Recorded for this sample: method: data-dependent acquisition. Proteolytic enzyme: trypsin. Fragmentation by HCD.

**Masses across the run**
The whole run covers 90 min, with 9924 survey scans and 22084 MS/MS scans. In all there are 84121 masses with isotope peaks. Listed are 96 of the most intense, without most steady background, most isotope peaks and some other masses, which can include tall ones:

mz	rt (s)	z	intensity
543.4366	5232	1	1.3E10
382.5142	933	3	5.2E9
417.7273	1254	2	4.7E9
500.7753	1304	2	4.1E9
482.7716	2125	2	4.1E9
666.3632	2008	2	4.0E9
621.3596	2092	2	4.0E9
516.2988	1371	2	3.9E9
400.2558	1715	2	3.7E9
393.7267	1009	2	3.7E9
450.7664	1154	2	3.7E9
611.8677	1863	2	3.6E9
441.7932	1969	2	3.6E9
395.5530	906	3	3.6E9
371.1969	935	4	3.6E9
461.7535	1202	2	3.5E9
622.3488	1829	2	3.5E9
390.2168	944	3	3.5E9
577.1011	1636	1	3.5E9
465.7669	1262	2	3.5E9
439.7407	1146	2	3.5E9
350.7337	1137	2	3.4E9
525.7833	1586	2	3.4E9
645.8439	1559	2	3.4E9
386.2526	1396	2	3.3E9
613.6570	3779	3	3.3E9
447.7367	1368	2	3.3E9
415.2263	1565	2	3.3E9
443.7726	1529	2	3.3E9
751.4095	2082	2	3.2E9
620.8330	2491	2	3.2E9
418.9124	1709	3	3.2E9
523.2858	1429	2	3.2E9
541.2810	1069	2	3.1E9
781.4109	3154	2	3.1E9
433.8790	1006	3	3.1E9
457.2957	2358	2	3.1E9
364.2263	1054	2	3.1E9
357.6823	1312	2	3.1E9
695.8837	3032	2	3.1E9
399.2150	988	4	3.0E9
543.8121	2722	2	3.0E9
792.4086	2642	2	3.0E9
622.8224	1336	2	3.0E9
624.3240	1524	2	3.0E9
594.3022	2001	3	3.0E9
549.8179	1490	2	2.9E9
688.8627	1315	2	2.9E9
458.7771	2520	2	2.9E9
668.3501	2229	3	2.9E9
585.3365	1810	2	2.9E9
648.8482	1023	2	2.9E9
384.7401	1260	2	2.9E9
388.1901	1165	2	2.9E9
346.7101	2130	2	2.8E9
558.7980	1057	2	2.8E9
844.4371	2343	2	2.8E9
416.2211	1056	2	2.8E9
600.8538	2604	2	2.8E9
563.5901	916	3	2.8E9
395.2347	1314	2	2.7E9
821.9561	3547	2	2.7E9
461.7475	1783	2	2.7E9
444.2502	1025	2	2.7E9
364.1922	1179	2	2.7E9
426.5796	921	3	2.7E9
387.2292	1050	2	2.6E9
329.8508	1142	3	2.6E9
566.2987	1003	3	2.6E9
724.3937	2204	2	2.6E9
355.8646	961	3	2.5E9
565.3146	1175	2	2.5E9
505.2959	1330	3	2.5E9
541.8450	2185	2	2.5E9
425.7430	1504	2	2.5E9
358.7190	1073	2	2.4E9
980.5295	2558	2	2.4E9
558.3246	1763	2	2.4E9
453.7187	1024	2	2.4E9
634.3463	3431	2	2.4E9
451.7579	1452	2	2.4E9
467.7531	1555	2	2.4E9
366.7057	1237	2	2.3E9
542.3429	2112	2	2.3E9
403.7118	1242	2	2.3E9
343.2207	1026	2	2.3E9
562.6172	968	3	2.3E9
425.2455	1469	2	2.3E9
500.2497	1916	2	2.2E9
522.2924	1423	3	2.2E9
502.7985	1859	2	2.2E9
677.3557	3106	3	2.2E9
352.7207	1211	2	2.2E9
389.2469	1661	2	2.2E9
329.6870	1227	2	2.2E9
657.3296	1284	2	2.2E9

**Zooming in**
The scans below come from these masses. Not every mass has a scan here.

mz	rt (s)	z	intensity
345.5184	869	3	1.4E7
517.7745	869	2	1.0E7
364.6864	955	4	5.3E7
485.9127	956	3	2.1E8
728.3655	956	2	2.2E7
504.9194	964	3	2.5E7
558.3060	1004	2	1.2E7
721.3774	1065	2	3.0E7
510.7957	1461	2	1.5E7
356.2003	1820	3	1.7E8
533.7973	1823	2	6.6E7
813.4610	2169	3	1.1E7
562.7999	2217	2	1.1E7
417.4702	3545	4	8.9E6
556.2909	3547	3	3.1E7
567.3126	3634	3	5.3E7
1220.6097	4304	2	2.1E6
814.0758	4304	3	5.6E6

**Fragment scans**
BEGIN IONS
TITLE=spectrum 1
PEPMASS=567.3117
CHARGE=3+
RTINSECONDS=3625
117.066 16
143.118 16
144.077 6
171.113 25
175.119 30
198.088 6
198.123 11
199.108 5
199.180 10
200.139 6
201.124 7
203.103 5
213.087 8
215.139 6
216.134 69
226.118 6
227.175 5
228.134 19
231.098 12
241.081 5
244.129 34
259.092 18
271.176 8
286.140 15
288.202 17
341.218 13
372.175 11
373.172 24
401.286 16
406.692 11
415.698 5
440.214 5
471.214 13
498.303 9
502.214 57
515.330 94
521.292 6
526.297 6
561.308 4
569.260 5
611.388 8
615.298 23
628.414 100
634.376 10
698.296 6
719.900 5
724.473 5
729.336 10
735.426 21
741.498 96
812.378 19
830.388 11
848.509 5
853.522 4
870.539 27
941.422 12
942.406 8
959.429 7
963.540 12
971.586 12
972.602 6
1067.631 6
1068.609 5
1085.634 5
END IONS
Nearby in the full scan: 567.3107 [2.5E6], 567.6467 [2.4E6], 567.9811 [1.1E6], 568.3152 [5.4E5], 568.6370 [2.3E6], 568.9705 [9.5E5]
Fragment matches:
175.119: y1 +R
288.202: y2 +L
401.286: y3 +L
515.330: y4 +N
628.414: y5 +L
741.498: y6 +L
870.539: y7 +E
971.586: y8 +T
1085.634: y9 +N
244.129: b2 +[Carbamidomethyl]-SV
373.172: b3 +E
502.214: b4 +E
615.298: b5 +L
729.336: b6 +N
830.388: b7 +T
959.429: b8 +E
271.176: y2-NH3
498.303: y4-NH3
611.388: y5-NH3
724.473: y6-NH3
1068.609: y9-NH3
719.900: y12-H2O++
226.118: b2-H2O
812.378: b7-H2O
941.422: b8-H2O
942.406: b8-NH3
117.066: a1
216.134: a2
561.308: p-H2O+++
199.180: int. LL-CO
200.139: int. LN-CO
203.103: int. TE-CO
213.087: int. TE-H2O
227.175: int. LL
228.134: int. LN
231.098: int. TE
241.081: int. EE-H2O
259.092: int. EE
341.218: int. LLN
372.175: int. EEL
Best candidate: [Carbamidomethyl]-SVEELNTELLNLLR (more likely than not)

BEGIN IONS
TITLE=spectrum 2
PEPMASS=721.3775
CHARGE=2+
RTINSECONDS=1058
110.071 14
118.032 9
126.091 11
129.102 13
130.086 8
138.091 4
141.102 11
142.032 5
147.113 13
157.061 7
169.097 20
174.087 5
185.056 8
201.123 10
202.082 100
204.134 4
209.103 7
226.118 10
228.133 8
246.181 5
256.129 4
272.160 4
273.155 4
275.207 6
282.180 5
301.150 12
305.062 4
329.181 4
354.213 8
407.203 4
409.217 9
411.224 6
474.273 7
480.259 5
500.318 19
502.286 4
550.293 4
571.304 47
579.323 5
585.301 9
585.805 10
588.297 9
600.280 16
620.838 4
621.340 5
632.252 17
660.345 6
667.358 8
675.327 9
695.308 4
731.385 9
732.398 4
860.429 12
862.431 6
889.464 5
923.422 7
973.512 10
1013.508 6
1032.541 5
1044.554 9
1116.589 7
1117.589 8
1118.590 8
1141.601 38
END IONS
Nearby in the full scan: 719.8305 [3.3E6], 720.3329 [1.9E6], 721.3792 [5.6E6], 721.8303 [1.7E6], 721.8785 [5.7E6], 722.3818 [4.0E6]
Fragment matches:
147.113: y1 +K
246.181: y2 +V
474.273: y4 +PM
862.431: y8
1032.541: y10 +AV
585.301: y11++ +H
272.160: b2 +TK[Acetyl]
409.217: b3 +H
480.259: b4 +A
579.323: b5 +V
129.102: y1-H2O
130.086: y1-NH3
110.071: imm. H
126.091: imm. K(ac)-NH3
585.805: y11++ iso1
Best candidate: TK[Acetyl]HAVTEASPMVK picked at isotope +1 (about even); else [Acetyl]-TKHAVTEASPMVK picked at isotope +1 (less likely)
Same sequence; the site is what is uncertain.

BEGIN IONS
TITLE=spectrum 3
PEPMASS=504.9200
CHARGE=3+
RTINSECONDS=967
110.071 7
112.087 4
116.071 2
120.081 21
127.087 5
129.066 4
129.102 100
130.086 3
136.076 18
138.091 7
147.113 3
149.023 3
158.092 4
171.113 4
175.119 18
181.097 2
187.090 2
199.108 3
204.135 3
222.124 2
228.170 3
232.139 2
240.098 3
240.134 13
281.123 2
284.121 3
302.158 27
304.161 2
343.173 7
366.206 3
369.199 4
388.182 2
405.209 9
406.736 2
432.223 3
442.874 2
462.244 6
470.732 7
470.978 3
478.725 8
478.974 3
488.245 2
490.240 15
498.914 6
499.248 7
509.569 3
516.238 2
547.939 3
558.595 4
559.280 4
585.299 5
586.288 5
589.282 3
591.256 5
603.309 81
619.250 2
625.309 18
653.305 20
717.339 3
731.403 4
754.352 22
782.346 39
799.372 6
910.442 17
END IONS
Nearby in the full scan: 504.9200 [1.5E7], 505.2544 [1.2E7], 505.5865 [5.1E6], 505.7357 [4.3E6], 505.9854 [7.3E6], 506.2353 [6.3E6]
Fragment matches:
175.119: y1 +R
304.161: y2 +E
405.209: y3 +T
603.309: y5 +PT
302.158: y5++
731.403: y6 +K
366.206: y6++
343.173: b2 +[Carbamidomethyl]-RE
490.240: b3 +F
653.305: b4 +Y
782.346: b5 +E
910.442: b6 +K
158.092: y1-NH3
388.182: y3-NH3
488.245: y4-H2O
585.299: y5-H2O
586.288: y5-NH3
462.244: a3
625.309: a4
754.352: a5
498.914: p-H2O+++
499.248: p-NH3+++
171.113: int. PT-CO
181.097: int. PT-H2O
199.108: int. PT
112.087: imm. R-NH3
120.081: imm. F
136.076: imm. Y
Best candidate: [Carbamidomethyl]-REFYEKPTTER (about even); else RE[Carbamidomethyl]FYEKPTTER (less likely)
Same sequence; the site is what is uncertain.

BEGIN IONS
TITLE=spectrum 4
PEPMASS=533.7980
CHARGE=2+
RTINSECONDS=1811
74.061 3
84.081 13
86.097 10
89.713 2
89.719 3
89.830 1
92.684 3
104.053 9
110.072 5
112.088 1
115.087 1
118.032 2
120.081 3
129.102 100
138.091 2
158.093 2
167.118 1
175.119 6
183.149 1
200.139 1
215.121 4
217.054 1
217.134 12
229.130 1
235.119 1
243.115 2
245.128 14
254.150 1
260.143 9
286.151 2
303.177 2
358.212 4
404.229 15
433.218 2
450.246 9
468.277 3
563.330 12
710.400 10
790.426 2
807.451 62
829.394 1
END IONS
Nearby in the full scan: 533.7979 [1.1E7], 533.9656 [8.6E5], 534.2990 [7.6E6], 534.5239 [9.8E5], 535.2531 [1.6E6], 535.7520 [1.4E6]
Fragment matches:
175.119: y1 +R
303.177: y3 +GA
450.246: y4 +F
563.330: y5 +I
710.400: y6 +F
807.451: y7 +P
404.229: y7++
468.277: y8++ +K
260.143: b2 +MK
158.093: y1-NH3
229.130: y2-NH3
286.151: y3-NH3
433.218: y4-NH3
790.426: y7-NH3
243.115: b2-NH3
217.134: int. PF-CO
245.128: int. PF
358.212: int. PFI
84.081: imm. K-NH3
86.097: imm. L/I
104.053: imm. M
112.088: imm. R-NH3
120.081: imm. F
Best candidate: MKPFIFGAR (almost certain)

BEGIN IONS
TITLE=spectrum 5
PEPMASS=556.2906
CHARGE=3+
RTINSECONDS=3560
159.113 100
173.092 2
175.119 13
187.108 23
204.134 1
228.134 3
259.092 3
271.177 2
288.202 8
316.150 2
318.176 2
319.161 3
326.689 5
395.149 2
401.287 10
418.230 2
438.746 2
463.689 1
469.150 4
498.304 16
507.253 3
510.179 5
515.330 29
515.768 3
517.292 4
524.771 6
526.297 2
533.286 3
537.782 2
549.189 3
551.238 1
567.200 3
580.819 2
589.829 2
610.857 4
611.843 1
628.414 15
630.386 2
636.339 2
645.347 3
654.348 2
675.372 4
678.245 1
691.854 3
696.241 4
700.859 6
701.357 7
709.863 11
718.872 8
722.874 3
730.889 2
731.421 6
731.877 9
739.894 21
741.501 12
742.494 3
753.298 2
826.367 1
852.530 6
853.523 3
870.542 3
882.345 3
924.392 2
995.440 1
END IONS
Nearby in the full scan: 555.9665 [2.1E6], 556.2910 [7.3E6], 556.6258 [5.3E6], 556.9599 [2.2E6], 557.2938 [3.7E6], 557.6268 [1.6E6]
Fragment matches:
175.119: y1 +R
288.202: y2 +L
401.287: y3 +L
515.330: y4 +N
628.414: y5 +L
741.501: y6 +L
611.843: y10++
187.108: b2 +SV
316.150: b3 +E
271.177: y2-NH3
498.304: y4-NH3
438.746: y7-H2O++
731.877: y12-H2O++
159.113: a2
228.134: int. LN
259.092: int. EE
Best candidate: SVEELNTELLNLLR + an aluminium ion in place of three protons (+23.958 Da) (site open) (highly likely)

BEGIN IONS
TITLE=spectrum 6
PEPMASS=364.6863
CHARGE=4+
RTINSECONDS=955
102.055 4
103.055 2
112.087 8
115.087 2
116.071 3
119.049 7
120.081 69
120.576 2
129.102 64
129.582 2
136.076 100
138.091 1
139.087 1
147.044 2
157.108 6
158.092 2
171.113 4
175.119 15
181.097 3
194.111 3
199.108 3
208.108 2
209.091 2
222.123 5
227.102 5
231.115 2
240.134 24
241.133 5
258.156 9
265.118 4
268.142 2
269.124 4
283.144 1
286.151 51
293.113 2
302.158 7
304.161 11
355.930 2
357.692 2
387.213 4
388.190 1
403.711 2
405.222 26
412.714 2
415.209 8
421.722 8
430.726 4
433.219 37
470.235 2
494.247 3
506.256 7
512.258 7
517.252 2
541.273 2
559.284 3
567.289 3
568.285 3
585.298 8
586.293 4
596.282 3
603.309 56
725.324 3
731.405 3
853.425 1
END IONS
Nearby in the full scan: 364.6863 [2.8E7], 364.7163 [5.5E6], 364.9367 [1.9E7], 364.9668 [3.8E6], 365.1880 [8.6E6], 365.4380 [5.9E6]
Fragment matches:
175.119: y1 +R
304.161: y2 +E
506.256: y4 +TT
603.309: y5 +P
302.158: y5++
731.405: y6 +K
430.726: y7++ +E
512.258: y8++ +Y
286.151: b2 +RE
433.219: b3 +F
596.282: b4 +Y
725.324: b5 +E
853.425: b6 +K
157.108: y1-H2O
158.092: y1-NH3
585.298: y5-H2O
357.692: y6-NH3++
421.722: y7-H2O++
268.142: b2-H2O
269.124: b2-NH3
415.209: b3-H2O
208.108: b3-H2O++
258.156: a2
405.222: a3
568.285: a4
171.113: int. PT-CO
181.097: int. PT-H2O
199.108: int. PT
265.118: int. YE-CO
293.113: int. YE
102.055: imm. E
112.087: imm. R-NH3
120.081: imm. F
136.076: imm. Y
Best candidate: REFYEKPTTER (almost certain)

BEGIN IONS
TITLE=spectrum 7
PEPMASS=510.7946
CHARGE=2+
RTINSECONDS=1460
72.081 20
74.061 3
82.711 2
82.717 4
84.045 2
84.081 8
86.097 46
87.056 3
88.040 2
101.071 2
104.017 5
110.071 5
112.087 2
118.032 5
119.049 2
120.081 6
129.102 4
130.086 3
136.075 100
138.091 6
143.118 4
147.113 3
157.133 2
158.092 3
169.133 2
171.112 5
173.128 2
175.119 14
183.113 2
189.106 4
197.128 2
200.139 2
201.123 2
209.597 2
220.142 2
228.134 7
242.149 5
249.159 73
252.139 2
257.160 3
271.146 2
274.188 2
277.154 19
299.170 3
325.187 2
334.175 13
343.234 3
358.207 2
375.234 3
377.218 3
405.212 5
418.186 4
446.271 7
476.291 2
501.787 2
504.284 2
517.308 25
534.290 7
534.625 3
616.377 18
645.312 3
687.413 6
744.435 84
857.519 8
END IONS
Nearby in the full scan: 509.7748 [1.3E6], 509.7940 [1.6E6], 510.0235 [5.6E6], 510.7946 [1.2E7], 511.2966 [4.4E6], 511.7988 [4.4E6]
Fragment matches:
175.119: y1 +R
274.188: y2 +V
375.234: y3 +T
446.271: y4 +A
517.308: y5 +A
616.377: y6 +V
687.413: y7 +A
744.435: y8 +G
857.519: y9 +L
277.154: b2 +YL
334.175: b3 +G
405.212: b4 +A
504.284: b5 +V
158.092: y1-NH3
257.160: y2-NH3
358.207: y3-NH3
249.159: a2
377.218: a4
501.787: p-H2O++
143.118: int. LG-CO
171.112: int. LG
173.128: int. TV-CO
183.113: int. TV-H2O
201.123: int. TV
228.134: int. GAV
242.149: int. LGA
299.170: int. GAVA
72.081: imm. V
74.061: imm. T
86.097: imm. L/I
112.087: imm. R-NH3
136.075: imm. Y
Best candidate: YLGAVAATVR (almost certain)

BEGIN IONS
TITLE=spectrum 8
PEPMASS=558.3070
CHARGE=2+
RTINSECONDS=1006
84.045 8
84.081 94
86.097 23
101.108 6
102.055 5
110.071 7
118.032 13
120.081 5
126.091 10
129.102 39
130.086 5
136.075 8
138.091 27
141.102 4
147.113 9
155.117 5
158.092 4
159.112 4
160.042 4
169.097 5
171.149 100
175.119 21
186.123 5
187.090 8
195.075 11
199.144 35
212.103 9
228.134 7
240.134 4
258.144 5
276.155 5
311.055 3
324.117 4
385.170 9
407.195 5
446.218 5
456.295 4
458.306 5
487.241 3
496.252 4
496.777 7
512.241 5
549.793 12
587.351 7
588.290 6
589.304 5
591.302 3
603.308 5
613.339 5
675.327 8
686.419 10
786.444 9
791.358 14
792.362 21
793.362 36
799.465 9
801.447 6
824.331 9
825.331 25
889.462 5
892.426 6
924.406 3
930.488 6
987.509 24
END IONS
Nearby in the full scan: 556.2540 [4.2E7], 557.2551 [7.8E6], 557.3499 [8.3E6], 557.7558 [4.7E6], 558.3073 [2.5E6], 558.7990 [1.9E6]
Fragment matches:
175.119: y1 +R
458.306: y3 +K[Acetyl]L
587.351: y4 +E
686.419: y5 +V
801.447: y6 +D
930.488: y7 +E
987.509: y8 +G
186.123: b2 +KG
158.092: y1-NH3
169.097: b2-NH3
101.108: a1
549.793: p-NH3++
84.045: imm. E-H2O
84.081: imm. K-NH3
86.097: imm. L/I
102.055: imm. E
126.091: imm. K(ac)-NH3
Best candidate: KGEDVEK[Acetyl]LR (more likely than not)

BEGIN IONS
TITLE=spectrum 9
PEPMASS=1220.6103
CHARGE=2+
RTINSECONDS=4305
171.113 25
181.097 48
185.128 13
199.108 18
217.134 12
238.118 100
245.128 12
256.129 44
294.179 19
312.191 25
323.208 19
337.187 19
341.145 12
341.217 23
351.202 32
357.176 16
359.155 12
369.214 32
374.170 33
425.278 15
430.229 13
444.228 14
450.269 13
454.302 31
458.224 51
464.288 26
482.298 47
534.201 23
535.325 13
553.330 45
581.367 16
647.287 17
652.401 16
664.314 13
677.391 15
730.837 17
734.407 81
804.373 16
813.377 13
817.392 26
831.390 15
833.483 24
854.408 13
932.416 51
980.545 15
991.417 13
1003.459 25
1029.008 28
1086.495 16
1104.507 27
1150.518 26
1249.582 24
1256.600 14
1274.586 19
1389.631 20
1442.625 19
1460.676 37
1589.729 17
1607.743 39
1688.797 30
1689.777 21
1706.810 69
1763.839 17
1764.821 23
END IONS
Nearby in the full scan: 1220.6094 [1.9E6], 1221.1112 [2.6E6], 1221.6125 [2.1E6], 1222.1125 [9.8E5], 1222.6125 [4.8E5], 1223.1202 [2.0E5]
Fragment matches:
677.391: y6
734.407: y7 +G
833.483: y8 +V
980.545: y9 +F
171.113: b2 +AV
357.176: b4 +EG
458.224: b5 +T
831.390: b8 +PFE
991.417: b9 +C[Carbamidomethyl]
1104.507: b10 +L
1389.631: b12 +K[Acetyl]D
1460.676: b13 +A
730.837: b13++
1607.743: b14 +F
804.373: b14++
1706.810: b15 +V
1763.839: b16 +G
813.377: b8-H2O
1086.495: b10-H2O
1256.600: b11-H2O
1589.729: b14-H2O
1688.797: b15-H2O
1689.777: b15-NH3
1029.008: b19-H2O++
430.229: a5
181.097: int. TP-H2O
185.128: int. IA
199.108: int. TP
217.134: int. PF-CO
238.118: int. GTP-H2O
245.128: int. PF
256.129: int. GTP
294.179: int. PTL-H2O
312.191: int. PTL
369.214: int. GPTL
374.170: int. PFE
425.278: int. PTLI
444.228: int. C[Carbamidomethyl]LK[Acetyl]
534.201: int. PFEC[Carbamidomethyl]
647.287: int. PFEC[Carbamidomethyl]L
817.392: int. PFEC[Carbamidomethyl]LK[Acetyl]
Best candidate: AVEGTPFEC[Carbamidomethyl]LK[Acetyl]DAFVGPTLIAY (almost certain)

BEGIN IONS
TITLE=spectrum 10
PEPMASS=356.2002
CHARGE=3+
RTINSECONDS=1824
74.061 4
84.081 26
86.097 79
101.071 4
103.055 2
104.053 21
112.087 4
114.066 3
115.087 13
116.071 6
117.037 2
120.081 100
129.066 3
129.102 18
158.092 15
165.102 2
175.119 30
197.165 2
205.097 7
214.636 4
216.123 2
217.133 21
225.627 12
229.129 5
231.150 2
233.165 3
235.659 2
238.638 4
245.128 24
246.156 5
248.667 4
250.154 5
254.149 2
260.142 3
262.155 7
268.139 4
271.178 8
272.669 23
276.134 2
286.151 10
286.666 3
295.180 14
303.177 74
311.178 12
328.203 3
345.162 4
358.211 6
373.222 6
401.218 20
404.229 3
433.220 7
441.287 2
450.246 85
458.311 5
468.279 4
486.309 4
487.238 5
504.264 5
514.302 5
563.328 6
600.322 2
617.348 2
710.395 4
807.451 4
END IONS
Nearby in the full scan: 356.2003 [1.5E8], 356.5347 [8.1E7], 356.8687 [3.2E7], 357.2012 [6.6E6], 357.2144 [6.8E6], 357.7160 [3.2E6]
The same neutral mass as scan 4, in a different charge state and at about the same time. The peaks in common include scan 4's y1, y3, y4, y5, y6, y7, y7++ and y8++.
Fragment matches:
175.119: y1 +R
246.156: y2 +A
303.177: y3 +G
450.246: y4 +F
225.627: y4++
563.328: y5 +I
710.395: y6 +F
807.451: y7 +P
404.229: y7++
468.279: y8++ +K
260.142: b2 +MK
504.264: b4 +PF
617.348: b5 +I
158.092: y1-NH3
229.129: y2-NH3
286.151: y3-NH3
433.220: y4-NH3
487.238: b4-NH3
600.322: b5-NH3
101.071: int. GA-CO
129.066: int. GA
205.097: int. FG
217.133: int. PF-CO
245.128: int. PF
276.134: int. FGA
358.211: int. PFI
373.222: int. KPF
486.309: int. KPFI
84.081: imm. K-NH3
86.097: imm. L/I
104.053: imm. M
112.087: imm. R-NH3
120.081: imm. F
Best candidate: MKPFIFGAR (almost certain)

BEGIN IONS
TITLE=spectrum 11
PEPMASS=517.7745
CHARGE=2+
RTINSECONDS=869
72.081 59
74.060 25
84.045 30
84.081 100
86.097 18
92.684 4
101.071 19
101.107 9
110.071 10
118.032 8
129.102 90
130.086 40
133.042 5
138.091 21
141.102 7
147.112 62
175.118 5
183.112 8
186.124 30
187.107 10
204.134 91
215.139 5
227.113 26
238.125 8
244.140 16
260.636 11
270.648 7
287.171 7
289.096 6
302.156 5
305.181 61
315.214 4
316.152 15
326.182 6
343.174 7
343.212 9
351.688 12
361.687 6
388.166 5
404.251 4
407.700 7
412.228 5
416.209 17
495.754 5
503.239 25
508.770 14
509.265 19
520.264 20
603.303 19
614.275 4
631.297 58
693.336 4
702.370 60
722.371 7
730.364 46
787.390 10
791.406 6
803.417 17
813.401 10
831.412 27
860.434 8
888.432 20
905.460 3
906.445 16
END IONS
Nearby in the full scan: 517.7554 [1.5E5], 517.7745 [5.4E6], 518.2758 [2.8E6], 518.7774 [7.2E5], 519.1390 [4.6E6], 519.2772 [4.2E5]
Fragment matches:
147.112: y1 +K
204.134: y2 +G
305.181: y3 +T
404.251: y4 +V
791.406: y7 +VC[Carbamidomethyl]Q
244.140: b2 +SR
343.212: b3 +V
503.239: b4 +C[Carbamidomethyl]
631.297: b5 +Q
316.152: b5++
730.364: b6 +V
831.412: b7 +T
416.209: b7++
888.432: b8 +G
129.102: y1-H2O
130.086: y1-NH3
186.124: y2-H2O
187.107: y2-NH3
287.171: y3-H2O
227.113: b2-NH3
326.182: b3-NH3
614.275: b5-NH3
813.401: b7-H2O
407.700: b7-NH3++
315.214: a3
603.303: a5
702.370: a6
803.417: a7
860.434: a8
508.770: p-H2O++
289.096: int. C[Carbamidomethyl]Q
388.166: int. VC[Carbamidomethyl]Q
72.081: imm. V
74.060: imm. T
84.045: imm. Q-NH3
84.081: imm. K-NH3
101.071: imm. Q
101.107: imm. K
133.042: imm. C(cam)
Best candidate: SRVC[Carbamidomethyl]QVTGK (almost certain)

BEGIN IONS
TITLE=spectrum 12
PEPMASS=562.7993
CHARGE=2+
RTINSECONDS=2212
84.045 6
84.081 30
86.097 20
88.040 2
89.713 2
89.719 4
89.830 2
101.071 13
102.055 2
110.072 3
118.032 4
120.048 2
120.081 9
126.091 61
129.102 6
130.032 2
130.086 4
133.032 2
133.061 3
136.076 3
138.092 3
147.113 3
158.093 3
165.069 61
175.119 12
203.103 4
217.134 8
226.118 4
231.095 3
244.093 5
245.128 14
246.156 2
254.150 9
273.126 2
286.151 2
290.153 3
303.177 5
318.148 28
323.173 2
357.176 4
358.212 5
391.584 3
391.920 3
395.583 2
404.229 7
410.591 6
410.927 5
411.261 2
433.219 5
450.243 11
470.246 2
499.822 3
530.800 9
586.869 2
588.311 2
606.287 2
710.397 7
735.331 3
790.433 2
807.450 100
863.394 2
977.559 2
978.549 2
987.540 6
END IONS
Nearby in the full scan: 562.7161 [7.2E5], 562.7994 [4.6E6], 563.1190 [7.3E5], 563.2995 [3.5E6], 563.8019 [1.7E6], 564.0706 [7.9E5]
Against scan 4, the neutral mass is about 58.00 Da heavier. Shared peaks include that scan's y1, y3, y4, y6, y7 and y7++. Moved by the same mass: scan 4's b2 to 318.148.
Fragment matches:
175.119: y1 +R
246.156: y2 +A
303.177: y3 +G
450.243: y4 +F
710.397: y6 +FI
807.450: y7 +P
404.229: y7++
977.559: y8 +K[Acetyl]
318.148: b2 +M[Oxidation]K[Acetyl]
158.093: y1-NH3
286.151: y3-NH3
433.219: y4-NH3
254.150: b2-CH4SO
273.126: b4-NH3++
120.048: a1
290.153: a2
530.800: p-CH4SO++
217.134: int. PF-CO
245.128: int. PF
358.212: int. PFI
86.097: imm. L/I
120.081: imm. F
126.091: imm. K(ac)-NH3
Best candidate: M[Oxidation]K[Acetyl]PFIFGAR (highly likely)

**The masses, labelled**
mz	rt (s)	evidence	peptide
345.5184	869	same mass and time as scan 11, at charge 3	SRVC[Carbamidomethyl]QVTGK
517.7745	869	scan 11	SRVC[Carbamidomethyl]QVTGK
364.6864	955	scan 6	REFYEKPTTER
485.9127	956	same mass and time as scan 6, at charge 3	REFYEKPTTER
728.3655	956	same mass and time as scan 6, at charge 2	REFYEKPTTER
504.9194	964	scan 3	[Carbamidomethyl]-REFYEKPTTER (uncertain)
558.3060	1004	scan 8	KGEDVEK[Acetyl]LR (uncertain)
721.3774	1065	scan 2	TK[Acetyl]HAVTEASPMVK picked at isotope +1 (uncertain)
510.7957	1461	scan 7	YLGAVAATVR
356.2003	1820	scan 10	MKPFIFGAR
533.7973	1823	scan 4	MKPFIFGAR
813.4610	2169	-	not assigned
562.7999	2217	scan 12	M[Oxidation]K[Acetyl]PFIFGAR
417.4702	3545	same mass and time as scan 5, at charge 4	SVEELNTELLNLLR plus an aluminium ion in place of three protons (+23.958 Da), site not determined
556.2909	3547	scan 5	SVEELNTELLNLLR and an aluminium ion in place of three protons (+23.958 Da), position not fixed by the fragments
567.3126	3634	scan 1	[Carbamidomethyl]-SVEELNTELLNLLR (uncertain)
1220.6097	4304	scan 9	AVEGTPFEC[Carbamidomethyl]LK[Acetyl]DAFVGPTLIAY
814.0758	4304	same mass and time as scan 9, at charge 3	AVEGTPFEC[Carbamidomethyl]LK[Acetyl]DAFVGPTLIAY